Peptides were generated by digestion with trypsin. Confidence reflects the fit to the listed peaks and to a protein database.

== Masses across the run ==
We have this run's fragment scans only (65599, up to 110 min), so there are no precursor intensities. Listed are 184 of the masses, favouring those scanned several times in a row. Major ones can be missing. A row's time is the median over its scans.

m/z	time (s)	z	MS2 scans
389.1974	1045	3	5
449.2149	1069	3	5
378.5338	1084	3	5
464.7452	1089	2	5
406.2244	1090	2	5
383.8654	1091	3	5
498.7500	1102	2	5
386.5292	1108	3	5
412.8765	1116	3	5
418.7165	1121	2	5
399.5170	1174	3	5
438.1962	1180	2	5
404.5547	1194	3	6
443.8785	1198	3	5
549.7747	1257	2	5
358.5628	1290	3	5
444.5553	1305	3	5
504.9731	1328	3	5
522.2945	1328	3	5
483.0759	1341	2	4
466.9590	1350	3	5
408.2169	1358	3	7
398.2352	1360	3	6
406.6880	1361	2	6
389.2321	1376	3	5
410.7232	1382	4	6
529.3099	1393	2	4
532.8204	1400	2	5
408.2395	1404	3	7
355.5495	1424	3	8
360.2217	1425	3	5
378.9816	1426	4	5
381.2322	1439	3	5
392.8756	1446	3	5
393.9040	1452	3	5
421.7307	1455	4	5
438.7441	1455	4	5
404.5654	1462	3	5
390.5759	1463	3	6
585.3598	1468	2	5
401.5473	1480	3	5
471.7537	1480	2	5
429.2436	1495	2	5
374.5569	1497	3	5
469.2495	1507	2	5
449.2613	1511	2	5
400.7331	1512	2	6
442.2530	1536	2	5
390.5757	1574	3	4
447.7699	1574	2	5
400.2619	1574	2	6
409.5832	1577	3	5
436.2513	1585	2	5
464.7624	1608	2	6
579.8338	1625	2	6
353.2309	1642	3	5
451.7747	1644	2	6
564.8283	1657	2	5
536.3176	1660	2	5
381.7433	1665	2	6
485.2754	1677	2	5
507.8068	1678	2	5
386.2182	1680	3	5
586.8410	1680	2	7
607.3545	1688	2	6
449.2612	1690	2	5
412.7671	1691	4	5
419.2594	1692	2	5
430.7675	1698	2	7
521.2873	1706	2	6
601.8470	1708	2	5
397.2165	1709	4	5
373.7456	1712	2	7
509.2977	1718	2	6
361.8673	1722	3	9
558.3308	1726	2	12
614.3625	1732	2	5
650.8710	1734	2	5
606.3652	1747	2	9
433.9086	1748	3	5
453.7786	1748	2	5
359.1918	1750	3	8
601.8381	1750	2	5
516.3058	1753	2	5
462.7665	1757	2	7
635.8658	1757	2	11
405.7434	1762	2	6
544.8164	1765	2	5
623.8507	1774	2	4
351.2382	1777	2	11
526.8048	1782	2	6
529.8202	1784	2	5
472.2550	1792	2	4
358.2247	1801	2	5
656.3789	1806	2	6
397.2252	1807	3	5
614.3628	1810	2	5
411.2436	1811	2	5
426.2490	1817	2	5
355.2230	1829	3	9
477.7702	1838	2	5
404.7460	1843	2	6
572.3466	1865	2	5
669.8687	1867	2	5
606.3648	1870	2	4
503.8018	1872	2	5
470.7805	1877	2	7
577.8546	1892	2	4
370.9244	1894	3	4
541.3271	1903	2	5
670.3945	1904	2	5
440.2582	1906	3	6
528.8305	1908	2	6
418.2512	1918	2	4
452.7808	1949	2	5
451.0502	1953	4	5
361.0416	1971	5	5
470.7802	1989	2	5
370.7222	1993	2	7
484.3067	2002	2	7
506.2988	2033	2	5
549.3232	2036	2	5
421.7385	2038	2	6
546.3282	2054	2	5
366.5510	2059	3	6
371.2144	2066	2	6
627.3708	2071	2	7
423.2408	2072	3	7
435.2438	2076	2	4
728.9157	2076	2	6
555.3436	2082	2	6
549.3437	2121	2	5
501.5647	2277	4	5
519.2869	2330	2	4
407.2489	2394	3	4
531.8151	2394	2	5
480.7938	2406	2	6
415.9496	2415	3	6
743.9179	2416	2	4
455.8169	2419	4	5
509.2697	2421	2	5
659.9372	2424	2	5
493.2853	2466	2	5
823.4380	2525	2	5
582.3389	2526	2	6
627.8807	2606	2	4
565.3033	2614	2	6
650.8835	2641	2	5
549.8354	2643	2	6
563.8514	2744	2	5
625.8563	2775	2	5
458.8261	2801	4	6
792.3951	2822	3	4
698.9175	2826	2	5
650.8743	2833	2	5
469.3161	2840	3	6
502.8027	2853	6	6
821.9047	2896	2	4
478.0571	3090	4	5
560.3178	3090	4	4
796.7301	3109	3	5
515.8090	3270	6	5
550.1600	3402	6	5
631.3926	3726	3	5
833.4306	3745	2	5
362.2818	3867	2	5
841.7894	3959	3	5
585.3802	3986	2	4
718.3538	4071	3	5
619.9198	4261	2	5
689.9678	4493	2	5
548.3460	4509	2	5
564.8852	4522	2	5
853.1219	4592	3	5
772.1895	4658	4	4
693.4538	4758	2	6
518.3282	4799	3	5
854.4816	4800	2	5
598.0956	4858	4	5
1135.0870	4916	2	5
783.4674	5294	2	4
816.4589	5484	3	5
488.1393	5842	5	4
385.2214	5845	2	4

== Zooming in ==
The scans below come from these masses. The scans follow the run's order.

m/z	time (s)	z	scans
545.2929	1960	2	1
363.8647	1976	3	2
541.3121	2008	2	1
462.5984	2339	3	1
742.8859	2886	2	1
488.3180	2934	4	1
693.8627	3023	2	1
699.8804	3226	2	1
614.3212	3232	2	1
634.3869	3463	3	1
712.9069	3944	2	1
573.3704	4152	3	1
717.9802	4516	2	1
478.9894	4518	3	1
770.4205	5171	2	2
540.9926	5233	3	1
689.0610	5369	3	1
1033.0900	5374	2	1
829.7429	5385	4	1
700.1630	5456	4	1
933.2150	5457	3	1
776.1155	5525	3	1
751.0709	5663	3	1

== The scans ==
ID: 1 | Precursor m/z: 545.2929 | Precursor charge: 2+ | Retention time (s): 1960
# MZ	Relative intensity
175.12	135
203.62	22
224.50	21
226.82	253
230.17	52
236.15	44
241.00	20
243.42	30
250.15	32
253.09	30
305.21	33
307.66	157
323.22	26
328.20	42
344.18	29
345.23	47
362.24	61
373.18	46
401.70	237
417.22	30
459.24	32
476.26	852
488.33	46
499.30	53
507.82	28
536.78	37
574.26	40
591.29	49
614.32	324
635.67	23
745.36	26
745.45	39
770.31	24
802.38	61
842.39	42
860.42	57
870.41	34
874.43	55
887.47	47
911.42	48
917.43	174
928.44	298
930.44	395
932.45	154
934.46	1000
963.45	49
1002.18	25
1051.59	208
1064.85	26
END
Peak labels: y1 (175.12), tag ion (305.21), y3-NH3 (328.20), y3 (345.23), b1 (362.24), b4²⁺ (373.18), b5²⁺ (401.70), y4-NH3 (459.24), y4 (476.26), b2 (499.30), precursor-NH3²⁺ (536.78), y5-NH3 (574.26), y5 (591.29), b3 (614.32), b4 (745.36), b5 (802.38)
Candidates:
- (+304.21)-GHDMGLR (99%)

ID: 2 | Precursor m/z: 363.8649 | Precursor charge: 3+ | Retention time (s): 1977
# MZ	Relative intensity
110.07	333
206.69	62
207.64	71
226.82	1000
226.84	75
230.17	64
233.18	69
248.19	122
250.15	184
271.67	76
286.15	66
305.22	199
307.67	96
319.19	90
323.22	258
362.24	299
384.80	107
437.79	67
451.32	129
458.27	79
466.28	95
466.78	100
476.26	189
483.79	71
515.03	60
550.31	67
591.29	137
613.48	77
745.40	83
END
Same neutral mass as scan 1, at another charge and at about the same time. Shared peaks include that scan's b1, y4 and y5.
Peak labels: imm(H) (110.07), b2²⁺ (250.15), tag ion (305.22), b3²⁺ (307.67), b1 (362.24), y4 (476.26), y5 (591.29)
Candidates:
- (+304.21)-GHDMGLR (85%)

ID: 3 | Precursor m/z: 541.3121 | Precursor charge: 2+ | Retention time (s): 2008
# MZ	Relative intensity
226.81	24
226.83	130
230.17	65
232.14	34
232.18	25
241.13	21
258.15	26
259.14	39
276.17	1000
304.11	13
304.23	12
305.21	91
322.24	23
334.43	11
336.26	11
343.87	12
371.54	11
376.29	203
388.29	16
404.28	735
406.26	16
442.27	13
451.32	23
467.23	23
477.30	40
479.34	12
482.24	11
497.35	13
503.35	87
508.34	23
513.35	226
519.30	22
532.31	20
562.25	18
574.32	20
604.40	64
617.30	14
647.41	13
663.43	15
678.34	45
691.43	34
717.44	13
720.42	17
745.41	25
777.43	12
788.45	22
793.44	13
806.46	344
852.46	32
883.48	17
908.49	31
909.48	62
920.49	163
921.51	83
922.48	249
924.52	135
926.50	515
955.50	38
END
Peak labels: y2-H2O (258.15), y2-NH3 (259.14), y2 (276.17), internal-TSD (304.11), tag ion (305.21), a1 (376.29), b1 (404.28), b2 (503.35), precursor-H2O²⁺ (532.31), y5-NH3 (562.25), b3 (604.40), a4 (663.43), y6 (678.34), b4 (691.43), b5-H2O (788.45), b5 (806.46)
Candidates:
- (+304.21)-VVTSDTR (90%)

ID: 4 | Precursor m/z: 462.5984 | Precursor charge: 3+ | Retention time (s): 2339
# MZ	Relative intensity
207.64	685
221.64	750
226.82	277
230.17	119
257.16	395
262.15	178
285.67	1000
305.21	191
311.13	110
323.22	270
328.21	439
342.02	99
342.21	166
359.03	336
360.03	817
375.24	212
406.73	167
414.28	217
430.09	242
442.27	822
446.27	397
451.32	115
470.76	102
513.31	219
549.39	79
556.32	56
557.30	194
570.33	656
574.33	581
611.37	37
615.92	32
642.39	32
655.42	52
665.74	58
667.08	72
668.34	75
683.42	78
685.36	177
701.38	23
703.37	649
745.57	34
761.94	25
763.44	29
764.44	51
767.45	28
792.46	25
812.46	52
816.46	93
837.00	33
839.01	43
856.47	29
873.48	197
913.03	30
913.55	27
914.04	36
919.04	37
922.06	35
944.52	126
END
Peak labels: b1²⁺ (221.64), b2²⁺ (257.16), y2 (262.15), b3²⁺ (285.67), tag ion (305.21), b4²⁺ (342.21), y3 (375.24), b5²⁺ (406.73), a1 (414.28), b1 (442.27), y4 (446.27), b6²⁺ (470.76), b2 (513.31), y5-H2O (556.32), y5-NH3 (557.30), b3 (570.33), y5 (574.33), a4 (655.42), b4 (683.42), y6-H2O (685.36), y6 (703.37), b5 (812.46), y7 (816.46), y8 (873.48), y9 (944.52)
Candidates:
- (+304.21)-HAGIEQAISR (99%)

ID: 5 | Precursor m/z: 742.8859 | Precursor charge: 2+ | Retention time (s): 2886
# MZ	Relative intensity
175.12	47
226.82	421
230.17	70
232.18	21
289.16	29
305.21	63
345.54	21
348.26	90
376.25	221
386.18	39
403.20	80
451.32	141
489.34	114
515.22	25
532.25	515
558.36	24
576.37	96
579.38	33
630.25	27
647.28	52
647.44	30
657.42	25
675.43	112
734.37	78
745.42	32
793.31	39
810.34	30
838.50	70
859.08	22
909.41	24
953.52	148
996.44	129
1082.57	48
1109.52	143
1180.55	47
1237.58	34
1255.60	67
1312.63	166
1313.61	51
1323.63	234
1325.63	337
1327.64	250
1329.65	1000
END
Peak labels: y1 (175.12), y2 (289.16), tag ion (305.21), a1 (348.26), b1 (376.25), y3-NH3 (386.18), y3 (403.20), b2 (489.34), y4-NH3 (515.22), y4 (532.25), b3-H2O (558.36), b3 (576.37), y5-NH3 (630.25), y5 (647.28), a4 (647.44), b4-H2O (657.42), b4 (675.43), precursor-NH3²⁺ (734.37), y6-NH3 (793.31), y6 (810.34), b5 (838.50), y7 (909.41), b6 (953.52), y8 (996.44), b7 (1082.57), y9 (1109.52)
Candidates:
- (+304.21)-AISVYDENNR (99%)

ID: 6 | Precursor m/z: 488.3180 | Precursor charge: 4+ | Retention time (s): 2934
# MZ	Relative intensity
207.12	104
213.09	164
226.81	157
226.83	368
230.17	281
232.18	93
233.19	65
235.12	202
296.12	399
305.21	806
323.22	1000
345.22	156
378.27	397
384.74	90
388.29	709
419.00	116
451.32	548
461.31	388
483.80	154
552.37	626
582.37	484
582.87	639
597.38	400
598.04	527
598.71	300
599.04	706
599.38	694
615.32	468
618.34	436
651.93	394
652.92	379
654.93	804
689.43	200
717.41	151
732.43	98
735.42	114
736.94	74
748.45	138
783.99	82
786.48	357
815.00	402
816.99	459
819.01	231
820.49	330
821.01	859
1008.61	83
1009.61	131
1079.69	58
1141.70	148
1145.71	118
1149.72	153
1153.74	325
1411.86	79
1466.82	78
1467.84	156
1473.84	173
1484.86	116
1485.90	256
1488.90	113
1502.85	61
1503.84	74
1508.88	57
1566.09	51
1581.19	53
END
Peak labels: none
Candidates: unidentified

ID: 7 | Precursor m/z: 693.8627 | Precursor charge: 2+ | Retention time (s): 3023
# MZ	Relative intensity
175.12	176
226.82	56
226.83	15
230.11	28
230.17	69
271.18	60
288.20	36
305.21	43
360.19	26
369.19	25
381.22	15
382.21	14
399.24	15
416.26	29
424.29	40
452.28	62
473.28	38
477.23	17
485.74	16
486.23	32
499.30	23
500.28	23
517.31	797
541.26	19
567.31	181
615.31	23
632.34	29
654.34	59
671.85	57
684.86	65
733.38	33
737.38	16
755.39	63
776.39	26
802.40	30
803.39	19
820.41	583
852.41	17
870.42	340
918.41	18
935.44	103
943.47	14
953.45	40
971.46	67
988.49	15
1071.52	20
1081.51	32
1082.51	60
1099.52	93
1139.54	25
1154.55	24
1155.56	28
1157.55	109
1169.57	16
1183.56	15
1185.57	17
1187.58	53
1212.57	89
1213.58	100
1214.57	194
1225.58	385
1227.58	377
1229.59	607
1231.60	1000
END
Peak labels: y1 (175.12), internal-TQ (230.11), y2-NH3 (271.18), y2 (288.20), tag ion (305.21), y3-NH3 (399.24), y3 (416.26), a1 (424.29), b1 (452.28), y4-H2O (499.30), y4-NH3 (500.28), y4 (517.31), b2 (567.31), y5-NH3 (615.31), y5 (632.34), b3 (654.34), precursor-H2O²⁺ (684.86), y6 (733.38), b4-H2O (737.38), b4 (755.39), y7-H2O (802.40), y7-NH3 (803.39), y7 (820.41), b5-H2O (852.41), b5 (870.42), y8-NH3 (918.41), y8 (935.44), a6 (943.47), b6-H2O (953.45), b6 (971.46), a7 (1071.52), b7-H2O (1081.51), b7 (1099.52)
Candidates:
- (+304.21)-FDSTDTQLR (99%)

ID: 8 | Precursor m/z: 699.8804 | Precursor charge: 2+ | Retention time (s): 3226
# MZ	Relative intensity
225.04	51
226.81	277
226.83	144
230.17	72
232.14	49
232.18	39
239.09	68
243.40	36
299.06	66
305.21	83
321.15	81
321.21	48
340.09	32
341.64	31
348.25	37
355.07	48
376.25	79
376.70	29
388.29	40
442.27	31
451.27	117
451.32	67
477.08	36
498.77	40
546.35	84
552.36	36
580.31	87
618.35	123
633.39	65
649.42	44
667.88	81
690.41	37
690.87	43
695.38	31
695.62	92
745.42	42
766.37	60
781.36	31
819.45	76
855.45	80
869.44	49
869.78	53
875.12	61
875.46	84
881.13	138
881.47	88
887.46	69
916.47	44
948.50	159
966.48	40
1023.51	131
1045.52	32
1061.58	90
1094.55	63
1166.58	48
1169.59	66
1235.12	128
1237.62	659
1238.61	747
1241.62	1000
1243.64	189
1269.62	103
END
Peak labels: tag ion (305.21), y2-NH3 (321.15), a1 (348.25), b1 (376.25), y3 (451.27), b3 (546.35), y4 (580.31), b4 (633.39), b5 (690.41), precursor-H2O²⁺ (690.87), y6 (766.37), b6 (819.45), b7 (948.50), y8 (966.48), y9 (1023.51), b8 (1061.58)
Candidates:
- (+304.21)-AGLSGEELYR (99%)

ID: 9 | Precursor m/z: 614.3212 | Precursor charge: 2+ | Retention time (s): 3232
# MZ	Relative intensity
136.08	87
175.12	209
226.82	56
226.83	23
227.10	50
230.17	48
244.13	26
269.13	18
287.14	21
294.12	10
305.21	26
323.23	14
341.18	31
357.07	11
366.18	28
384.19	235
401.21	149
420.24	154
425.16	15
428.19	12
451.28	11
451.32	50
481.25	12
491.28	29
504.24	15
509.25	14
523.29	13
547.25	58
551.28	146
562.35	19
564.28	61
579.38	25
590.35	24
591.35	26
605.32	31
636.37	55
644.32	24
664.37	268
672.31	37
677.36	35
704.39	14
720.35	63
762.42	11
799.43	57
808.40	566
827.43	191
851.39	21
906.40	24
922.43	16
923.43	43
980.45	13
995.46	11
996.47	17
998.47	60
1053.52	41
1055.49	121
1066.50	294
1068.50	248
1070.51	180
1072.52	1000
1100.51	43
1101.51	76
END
Peak labels: imm(Y) (136.08), y1 (175.12), internal-PE (227.10), y2-NH3 (287.14), tag ion (305.21), y3-NH3 (384.19), y3 (401.21), b1 (420.24), a2 (523.29), y4-NH3 (547.25), b2 (551.28), y4 (564.28), precursor-H2O²⁺ (605.32), a3 (636.37), b3 (664.37), y5 (677.36), a4 (799.43), y6 (808.40), b4 (827.43), b6 (1053.52)
Candidates:
- (+304.21)-DMLYPER (98%)

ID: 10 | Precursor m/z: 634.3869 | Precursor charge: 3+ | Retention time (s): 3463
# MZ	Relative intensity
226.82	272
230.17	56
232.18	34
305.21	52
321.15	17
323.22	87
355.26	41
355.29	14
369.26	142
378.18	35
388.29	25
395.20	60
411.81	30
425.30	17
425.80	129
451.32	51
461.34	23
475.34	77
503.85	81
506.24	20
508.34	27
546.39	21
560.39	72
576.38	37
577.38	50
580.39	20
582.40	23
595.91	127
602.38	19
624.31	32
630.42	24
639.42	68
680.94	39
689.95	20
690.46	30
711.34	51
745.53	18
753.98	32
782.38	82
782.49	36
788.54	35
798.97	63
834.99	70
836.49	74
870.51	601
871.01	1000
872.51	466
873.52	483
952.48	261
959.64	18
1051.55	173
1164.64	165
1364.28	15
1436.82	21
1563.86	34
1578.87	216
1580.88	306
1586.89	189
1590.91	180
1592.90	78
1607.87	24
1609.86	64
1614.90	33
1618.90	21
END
Peak labels: tag ion (305.21), y2-NH3 (321.15), b1²⁺ (369.26), y3-NH3 (378.18), y3 (395.20), b2²⁺ (425.80), b3²⁺ (475.34), b4²⁺ (503.85), y4-NH3 (506.24), b5²⁺ (560.39), b6²⁺ (595.91), y5 (624.31), b7-H2O²⁺ (630.42), b7²⁺ (639.42), b8-H2O²⁺ (680.94), b8²⁺ (689.95), y6 (711.34), b9²⁺ (753.98), y7 (782.38), b10²⁺ (782.49), y9 (952.48), y10 (1051.55), y11 (1164.64)
Candidates:
- (+304.21)-K(+304.21)IVGLASTQGYR (99%)

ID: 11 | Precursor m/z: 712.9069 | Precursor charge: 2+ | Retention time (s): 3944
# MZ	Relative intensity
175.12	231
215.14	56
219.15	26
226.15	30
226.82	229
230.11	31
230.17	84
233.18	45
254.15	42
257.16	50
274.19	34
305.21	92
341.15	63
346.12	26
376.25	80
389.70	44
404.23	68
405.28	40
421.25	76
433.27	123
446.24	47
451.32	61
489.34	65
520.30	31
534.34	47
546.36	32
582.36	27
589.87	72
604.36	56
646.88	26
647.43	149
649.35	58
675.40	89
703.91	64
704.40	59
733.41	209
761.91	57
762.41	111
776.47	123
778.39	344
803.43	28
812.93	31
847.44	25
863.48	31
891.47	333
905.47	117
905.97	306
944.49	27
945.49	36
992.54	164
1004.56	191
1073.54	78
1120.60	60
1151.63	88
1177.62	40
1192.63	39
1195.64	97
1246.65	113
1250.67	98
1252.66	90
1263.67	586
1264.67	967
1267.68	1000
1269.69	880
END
Peak labels: y1 (175.12), y2-NH3 (257.16), y2 (274.19), tag ion (305.21), internal-SEE (346.12), y3-NH3 (404.23), a1 (405.28), y3 (421.25), b1 (433.27), b2 (520.30), y4 (534.34), b3 (649.35), precursor-H2O²⁺ (703.91), precursor-NH3²⁺ (704.40), y6 (776.47), b4 (778.39), a5 (863.48), b5 (891.47), y8 (992.54), b6 (1004.56), b7 (1151.63)
Candidates:
- (+304.21)-QSEEIIFVR (99%)

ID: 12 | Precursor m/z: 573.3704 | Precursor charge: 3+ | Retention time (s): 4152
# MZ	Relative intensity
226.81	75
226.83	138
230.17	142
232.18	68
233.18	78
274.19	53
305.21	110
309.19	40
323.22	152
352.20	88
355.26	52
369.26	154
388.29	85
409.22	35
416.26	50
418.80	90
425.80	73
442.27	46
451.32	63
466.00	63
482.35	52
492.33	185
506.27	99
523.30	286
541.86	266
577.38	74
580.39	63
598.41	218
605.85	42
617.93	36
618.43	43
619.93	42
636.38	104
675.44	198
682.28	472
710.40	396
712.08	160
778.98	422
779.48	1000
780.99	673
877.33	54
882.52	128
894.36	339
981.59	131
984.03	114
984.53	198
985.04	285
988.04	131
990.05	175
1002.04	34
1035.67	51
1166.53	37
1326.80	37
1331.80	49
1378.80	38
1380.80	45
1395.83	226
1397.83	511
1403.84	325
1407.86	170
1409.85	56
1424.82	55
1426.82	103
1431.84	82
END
Peak labels: tag ion (305.21), y3-NH3 (352.20), b1²⁺ (369.26), y4-NH3 (409.22), b2²⁺ (418.80), b3²⁺ (492.33), y5-NH3 (506.27), y5 (523.30), b4²⁺ (541.86), b5²⁺ (598.41), y6 (636.38), b7²⁺ (675.44), y8 (882.52), y9 (981.59)
Candidates:
- (+304.21)-K(+304.21)VFVLPGPPR (99%)

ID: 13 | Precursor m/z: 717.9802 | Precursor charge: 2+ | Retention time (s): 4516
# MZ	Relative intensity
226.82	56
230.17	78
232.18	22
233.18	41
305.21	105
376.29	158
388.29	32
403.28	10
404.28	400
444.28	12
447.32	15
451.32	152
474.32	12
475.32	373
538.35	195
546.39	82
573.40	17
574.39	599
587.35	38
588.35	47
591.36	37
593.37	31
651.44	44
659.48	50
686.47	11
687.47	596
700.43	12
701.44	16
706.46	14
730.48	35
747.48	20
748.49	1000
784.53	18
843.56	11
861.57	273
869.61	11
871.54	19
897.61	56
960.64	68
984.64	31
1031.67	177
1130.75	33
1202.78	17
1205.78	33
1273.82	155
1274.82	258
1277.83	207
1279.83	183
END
Peak labels: tag ion (305.21), a1 (376.29), b1 (404.28), a2 (447.32), y1 (451.32), b2 (475.32), y2 (538.35), a3 (546.39), b3 (574.39), y3 (651.44), a4 (659.48), b4 (687.47), y4-H2O (730.48), y4 (748.49), b5 (784.53), y5-H2O (843.56), y5 (861.57), a6 (869.61), b6 (897.61), y6 (960.64), b7 (984.64), y7 (1031.67)
Candidates:
- (+304.21)-VAVLPLSK(+304.21) (99%)

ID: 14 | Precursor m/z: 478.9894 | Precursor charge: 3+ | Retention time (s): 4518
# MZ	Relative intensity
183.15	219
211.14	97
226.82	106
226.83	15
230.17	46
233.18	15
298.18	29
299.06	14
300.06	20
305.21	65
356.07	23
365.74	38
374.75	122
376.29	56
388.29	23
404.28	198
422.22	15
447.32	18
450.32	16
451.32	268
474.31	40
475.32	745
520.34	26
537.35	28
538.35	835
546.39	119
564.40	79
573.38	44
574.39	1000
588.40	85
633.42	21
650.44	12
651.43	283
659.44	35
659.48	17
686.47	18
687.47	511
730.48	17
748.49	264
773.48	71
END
Same neutral mass as scan 13, in a different charge state and at about the same time. Shared peaks include that scan's b1, b2, b3, b4, y1, y2, y3 and y4.
Peak labels: internal-LP-CO (183.15), internal-LP (211.14), internal-PLS (298.18), tag ion (305.21), y4-H2O²⁺ (365.74), y4²⁺ (374.75), a1 (376.29), b1 (404.28), a2 (447.32), y1 (451.32), b2 (475.32), y2-H2O (520.34), y2 (538.35), a3 (546.39), b3 (574.39), y3-H2O (633.42), y3 (651.43), a4 (659.48), b4 (687.47), y4-H2O (730.48), y4 (748.49)
Candidates:
- (+304.21)-VAVLPLSK(+304.21) (99%)

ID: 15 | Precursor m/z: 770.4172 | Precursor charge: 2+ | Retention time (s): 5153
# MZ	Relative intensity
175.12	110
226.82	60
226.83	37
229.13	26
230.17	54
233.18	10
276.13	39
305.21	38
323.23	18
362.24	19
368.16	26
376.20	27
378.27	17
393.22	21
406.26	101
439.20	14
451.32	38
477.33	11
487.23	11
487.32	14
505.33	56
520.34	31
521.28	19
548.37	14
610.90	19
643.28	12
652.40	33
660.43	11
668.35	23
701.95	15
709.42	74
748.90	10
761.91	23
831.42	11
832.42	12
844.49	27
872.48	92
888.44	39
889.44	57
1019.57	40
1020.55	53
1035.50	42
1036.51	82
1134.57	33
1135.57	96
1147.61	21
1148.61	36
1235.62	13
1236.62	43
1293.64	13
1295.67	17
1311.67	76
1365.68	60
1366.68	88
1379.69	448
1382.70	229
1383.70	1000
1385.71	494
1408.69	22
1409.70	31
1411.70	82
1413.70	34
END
Peak labels: y1 (175.12), y2-NH3 (229.13), tag ion (305.21), y3-NH3 (376.20), a1 (378.27), y3 (393.22), b1 (406.26), a2 (477.33), b2-H2O (487.32), b2 (505.33), y4 (521.28), b3 (652.40), y5 (668.35), b4 (709.42), precursor-NH3²⁺ (761.91), y6 (831.42), y6 M+1 (832.42), a5 (844.49), b5 (872.48), y7 (888.44), y8 (1035.50), y9 (1134.57), b7 (1147.61)
Candidates:
- (+304.21)-TVFGYFQFAR (99%)

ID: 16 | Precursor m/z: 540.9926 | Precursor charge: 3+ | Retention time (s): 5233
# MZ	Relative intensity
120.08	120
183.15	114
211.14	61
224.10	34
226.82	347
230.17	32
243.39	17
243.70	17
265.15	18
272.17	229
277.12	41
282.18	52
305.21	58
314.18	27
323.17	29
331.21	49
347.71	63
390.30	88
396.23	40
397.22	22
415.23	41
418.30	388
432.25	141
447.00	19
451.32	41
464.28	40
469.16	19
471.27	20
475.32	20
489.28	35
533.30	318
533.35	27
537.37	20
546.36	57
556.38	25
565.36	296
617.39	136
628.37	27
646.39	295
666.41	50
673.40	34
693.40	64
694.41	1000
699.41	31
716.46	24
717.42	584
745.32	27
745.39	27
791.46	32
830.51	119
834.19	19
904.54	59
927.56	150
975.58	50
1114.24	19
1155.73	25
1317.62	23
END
Peak labels: imm(F) (120.08), internal-PL-CO (183.15), internal-PL (211.14), internal-FE (277.12), internal-PLA (282.18), tag ion (305.21), y3-NH3 (314.18), y3 (331.21), a1 (390.30), y4-NH3 (415.23), b1 (418.30), y4 (432.25), y9²⁺ (464.28), y5 (533.30), a2 (537.37), b2 (565.36), y6-H2O (628.37), y6 (646.39), a3 (666.41), b3 (694.41), y7-H2O (699.41), y7 (717.42), b4 (791.46), y8 (830.51), b5 (904.54), y9 (927.56), b6 (975.58)
Candidates:
- (+304.21)-IFEPLALTTGVR (99%)

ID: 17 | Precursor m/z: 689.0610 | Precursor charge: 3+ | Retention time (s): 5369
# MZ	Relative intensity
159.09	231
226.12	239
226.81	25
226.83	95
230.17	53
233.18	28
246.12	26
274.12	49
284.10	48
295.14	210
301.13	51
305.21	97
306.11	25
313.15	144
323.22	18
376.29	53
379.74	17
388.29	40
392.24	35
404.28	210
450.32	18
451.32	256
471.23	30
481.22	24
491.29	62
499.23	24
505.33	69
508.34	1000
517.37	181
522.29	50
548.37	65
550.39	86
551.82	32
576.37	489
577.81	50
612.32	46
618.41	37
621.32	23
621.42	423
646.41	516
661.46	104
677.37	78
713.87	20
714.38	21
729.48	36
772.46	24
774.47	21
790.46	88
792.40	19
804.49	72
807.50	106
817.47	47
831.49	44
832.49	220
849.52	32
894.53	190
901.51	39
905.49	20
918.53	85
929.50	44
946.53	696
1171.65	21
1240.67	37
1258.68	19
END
Peak labels: imm(W) (159.09), internal-PQ (226.12), internal-SW-CO (246.12), internal-SW (274.12), internal-PQS-H2O (295.14), internal-WN (301.13), tag ion (305.21), internal-PQS (313.15), a1 (376.29), b1 (404.28), y1 (451.32), internal-PQSW (499.23), y2 (508.34), b2 (517.37), y7-NH3²⁺ (551.82), a3 (618.41), y3 (621.42), b3 (646.41), a4 (804.49), y4 (807.50), b4 (832.49), y5 (894.53), a5 (918.53), b5-NH3 (929.50), b5 (946.53), b8-H2O (1240.67), b8 (1258.68)
Candidates:
- (+304.21)-VLEWNPQSWLGK(+304.21) (99%)

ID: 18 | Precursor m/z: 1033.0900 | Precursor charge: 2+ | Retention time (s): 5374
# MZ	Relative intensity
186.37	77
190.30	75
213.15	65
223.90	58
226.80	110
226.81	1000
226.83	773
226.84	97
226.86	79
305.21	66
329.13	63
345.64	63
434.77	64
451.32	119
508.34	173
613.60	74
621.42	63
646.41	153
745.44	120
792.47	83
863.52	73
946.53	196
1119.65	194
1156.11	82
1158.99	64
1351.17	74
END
Same neutral mass as scan 17, at another charge and at about the same time. The peaks in common include that scan's b3, b5, y1, y2 and y3.
Peak labels: tag ion (305.21), y1 (451.32), y2 (508.34), y3 (621.42), b3 (646.41), b5 (946.53), y7 (1119.65)
Candidates:
- (+304.21)-VLEWNPQSWLGK(+304.21) (90%)

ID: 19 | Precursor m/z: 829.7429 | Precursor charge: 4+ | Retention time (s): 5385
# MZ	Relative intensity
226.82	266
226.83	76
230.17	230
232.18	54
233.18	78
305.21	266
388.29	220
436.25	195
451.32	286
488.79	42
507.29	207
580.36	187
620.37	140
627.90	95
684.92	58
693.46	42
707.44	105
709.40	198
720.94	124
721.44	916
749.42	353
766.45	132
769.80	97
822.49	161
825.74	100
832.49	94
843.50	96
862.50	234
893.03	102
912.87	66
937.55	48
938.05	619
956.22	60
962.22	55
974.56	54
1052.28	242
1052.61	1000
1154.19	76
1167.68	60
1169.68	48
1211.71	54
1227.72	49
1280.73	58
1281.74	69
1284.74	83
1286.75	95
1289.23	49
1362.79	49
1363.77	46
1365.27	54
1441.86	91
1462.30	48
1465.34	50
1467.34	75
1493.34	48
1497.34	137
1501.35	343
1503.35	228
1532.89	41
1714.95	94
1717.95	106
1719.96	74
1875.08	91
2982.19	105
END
Peak labels: tag ion (305.21), b1 (436.25), y1 (451.32), b2 (507.29), y2 (580.36), b3 (620.37), y5²⁺ (627.90), y6²⁺ (684.92), internal-LFK(+304.21) (693.46), y3 (709.40), b7²⁺ (721.44), b4 (749.42), y7²⁺ (766.45), y11³⁺ (769.80), y4 (822.49), b9²⁺ (843.50), b5 (862.50), b10²⁺ (893.03), b15³⁺ (912.87), y10²⁺ (938.05), b11²⁺ (974.56), y11²⁺ (1154.19), y12²⁺ (1227.72), b7 (1441.86), y10 (1875.08)
Candidates:
- (+304.21)-MALELFK(+304.21)PFVYNK(+304.21)LEEK(+304.21) (99%)

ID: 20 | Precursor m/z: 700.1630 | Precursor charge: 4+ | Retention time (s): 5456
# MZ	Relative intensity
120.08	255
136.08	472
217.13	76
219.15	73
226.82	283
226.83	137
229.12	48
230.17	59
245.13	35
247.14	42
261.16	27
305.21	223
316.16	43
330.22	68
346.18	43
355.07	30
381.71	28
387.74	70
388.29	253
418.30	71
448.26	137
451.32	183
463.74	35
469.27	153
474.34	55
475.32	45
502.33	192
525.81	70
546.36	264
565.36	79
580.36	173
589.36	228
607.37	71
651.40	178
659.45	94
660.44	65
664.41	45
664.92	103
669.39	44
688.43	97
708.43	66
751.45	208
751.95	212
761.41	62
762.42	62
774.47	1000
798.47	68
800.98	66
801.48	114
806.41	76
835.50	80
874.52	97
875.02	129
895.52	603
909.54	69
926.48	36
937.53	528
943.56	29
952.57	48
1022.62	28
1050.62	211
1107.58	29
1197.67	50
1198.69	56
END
Peak labels: imm(F) (120.08), imm(Y) (136.08), internal-PF-CO (217.13), internal-FV-CO (219.15), internal-LD (229.12), internal-PF (245.13), internal-FV (247.14), internal-LF (261.16), tag ion (305.21), internal-PFA (316.16), b1 (418.30), y5²⁺ (448.26), y1 (451.32), b2 (475.32), b3 (546.36), y2 (580.36), internal-SSK(+304.21)-H2O (589.36), internal-SSK(+304.21) (607.37), y3 (651.40), b4 (659.45), y6²⁺ (664.41), y8²⁺ (751.45), y8²⁺ M+1 (751.95), b5 (774.47), y4 (798.47), y9²⁺ (800.98), y9²⁺ M+1 (801.48), y10²⁺ (874.52), y10²⁺ M+1 (875.02), y5 (895.52), a6 (909.54), b6 (937.53), a7 (1022.62), b7 (1050.62), b8 (1197.67), b8 M+1 (1198.69)
Candidates:
- (+304.21)-LGALDYLFVSSK(+304.21)PFAEK(+304.21) (99%)

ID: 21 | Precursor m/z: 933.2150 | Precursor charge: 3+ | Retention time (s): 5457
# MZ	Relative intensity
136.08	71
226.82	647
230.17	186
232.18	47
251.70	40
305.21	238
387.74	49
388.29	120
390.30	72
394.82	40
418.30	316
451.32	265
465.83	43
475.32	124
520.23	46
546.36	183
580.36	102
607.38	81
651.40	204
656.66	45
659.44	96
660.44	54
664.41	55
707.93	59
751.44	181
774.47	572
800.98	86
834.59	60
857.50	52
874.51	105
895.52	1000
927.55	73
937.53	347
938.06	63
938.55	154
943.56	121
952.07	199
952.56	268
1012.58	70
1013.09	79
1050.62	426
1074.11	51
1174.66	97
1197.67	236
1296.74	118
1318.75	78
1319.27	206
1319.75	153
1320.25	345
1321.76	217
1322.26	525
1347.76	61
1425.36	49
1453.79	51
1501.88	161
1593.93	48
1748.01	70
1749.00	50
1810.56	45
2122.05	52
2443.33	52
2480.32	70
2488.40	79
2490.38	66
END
The same neutral mass as scan 20, at another charge and at about the same time. Shared peaks include that scan's y1, y2, y3, y5, y6²⁺, y8²⁺, y9²⁺ and y10²⁺.
Peak labels: imm(Y) (136.08), tag ion (305.21), a1 (390.30), b1 (418.30), y1 (451.32), b2 (475.32), b3 (546.36), y2 (580.36), y3 (651.40), b4 (659.44), y6²⁺ (664.41), y7²⁺ (707.93), y8²⁺ (751.44), b5 (774.47), y9²⁺ (800.98), y10²⁺ (874.51), y5 (895.52), precursor-NH3³⁺ (927.55), b6 (937.53), b12-NH3²⁺ (943.56), b12²⁺ (952.07), b12²⁺ M+1 (952.56), y12²⁺ (1012.58), b7 (1050.62), b14²⁺ (1074.11), b8 (1197.67), b9 (1296.74), y8 (1501.88), y10 (1748.01)
Candidates:
- (+304.21)-LGALDYLFVSSK(+304.21)PFAEK(+304.21) (99%)

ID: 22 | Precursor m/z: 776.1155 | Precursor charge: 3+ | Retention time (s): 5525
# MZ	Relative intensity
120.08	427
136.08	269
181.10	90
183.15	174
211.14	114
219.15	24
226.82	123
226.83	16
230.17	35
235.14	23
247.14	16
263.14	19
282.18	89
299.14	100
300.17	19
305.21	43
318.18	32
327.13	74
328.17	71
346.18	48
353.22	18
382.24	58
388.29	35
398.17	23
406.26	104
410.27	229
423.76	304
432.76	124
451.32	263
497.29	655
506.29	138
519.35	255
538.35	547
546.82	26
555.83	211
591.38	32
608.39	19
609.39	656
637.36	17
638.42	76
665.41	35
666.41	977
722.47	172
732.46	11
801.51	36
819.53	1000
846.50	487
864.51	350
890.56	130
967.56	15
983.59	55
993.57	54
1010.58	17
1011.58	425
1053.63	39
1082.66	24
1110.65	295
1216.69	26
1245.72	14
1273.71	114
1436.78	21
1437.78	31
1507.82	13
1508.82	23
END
Peak labels: imm(F) (120.08), imm(Y) (136.08), internal-PL-CO (183.15), internal-PL (211.14), internal-FV-CO (219.15), internal-VY-CO (235.14), internal-FV (247.14), internal-VY (263.14), internal-APL (282.18), internal-YY-CO (299.14), tag ion (305.21), internal-YY (327.13), internal-FPT-H2O (328.17), internal-FPT (346.18), internal-APLA (353.22), internal-YYA (398.17), b1 (406.26), y5²⁺ (410.27), y1 (451.32), b2 (519.35), y2 (538.35), y3-H2O (591.38), y3 (609.39), a3 (638.42), b3 (666.41), y4 (722.47), y5-H2O (801.51), y5 (819.53), b5-H2O (846.50), b5 (864.51), y6 (890.56), a6 (983.59), b6-H2O (993.57), b6 (1011.58), y7 (1053.63), a7 (1082.66), b7 (1110.65), y8 (1216.69), a8 (1245.72), b8 (1273.71), b9 (1436.78), b9 M+1 (1437.78), b10 (1507.82), b10 M+1 (1508.82)
Candidates:
- (+304.21)-TLFPTFVYYAPLASK(+304.21) (99%)

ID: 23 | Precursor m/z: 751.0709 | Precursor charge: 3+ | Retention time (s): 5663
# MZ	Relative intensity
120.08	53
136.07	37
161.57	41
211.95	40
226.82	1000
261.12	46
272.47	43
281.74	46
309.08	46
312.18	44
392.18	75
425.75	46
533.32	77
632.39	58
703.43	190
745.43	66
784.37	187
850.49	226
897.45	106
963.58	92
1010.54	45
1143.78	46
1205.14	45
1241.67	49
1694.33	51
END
Peak labels: imm(F) (120.08), imm(Y) (136.07), y2 (312.18), internal-LYD (392.18), b2 (533.32), b3 (632.39), b4 (703.43), y7 (784.37), b5 (850.49), y8 (897.45), b6 (963.58), y9 (1010.54), b8 (1241.67)
Candidates:
- (+304.21)-LDVAFLYDLLGASQEHR (99%)

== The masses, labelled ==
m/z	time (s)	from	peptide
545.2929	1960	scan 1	(+304.21)-GHDMGLR
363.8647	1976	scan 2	(+304.21)-GHDMGLR
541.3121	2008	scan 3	(+304.21)-VVTSDTR
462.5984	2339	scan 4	(+304.21)-HAGIEQAISR
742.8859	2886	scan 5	(+304.21)-AISVYDENNR
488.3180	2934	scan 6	unlabelled
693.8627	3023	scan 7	(+304.21)-FDSTDTQLR
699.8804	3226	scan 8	(+304.21)-AGLSGEELYR
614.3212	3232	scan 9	(+304.21)-DMLYPER
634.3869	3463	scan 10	(+304.21)-K(+304.21)IVGLASTQGYR
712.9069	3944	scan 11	(+304.21)-QSEEIIFVR
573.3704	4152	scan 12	(+304.21)-K(+304.21)VFVLPGPPR
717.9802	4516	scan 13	(+304.21)-VAVLPLSK(+304.21)
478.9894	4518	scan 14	(+304.21)-VAVLPLSK(+304.21)
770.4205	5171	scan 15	(+304.21)-TVFGYFQFAR
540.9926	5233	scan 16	(+304.21)-IFEPLALTTGVR
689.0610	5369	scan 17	(+304.21)-VLEWNPQSWLGK(+304.21)
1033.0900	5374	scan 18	(+304.21)-VLEWNPQSWLGK(+304.21)
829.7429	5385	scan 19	(+304.21)-MALELFK(+304.21)PFVYNK(+304.21)LEEK(+304.21)
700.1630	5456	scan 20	(+304.21)-LGALDYLFVSSK(+304.21)PFAEK(+304.21)
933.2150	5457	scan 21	(+304.21)-LGALDYLFVSSK(+304.21)PFAEK(+304.21)
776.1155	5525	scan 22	(+304.21)-TLFPTFVYYAPLASK(+304.21)
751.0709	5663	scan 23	(+304.21)-LDVAFLYDLLGASQEHR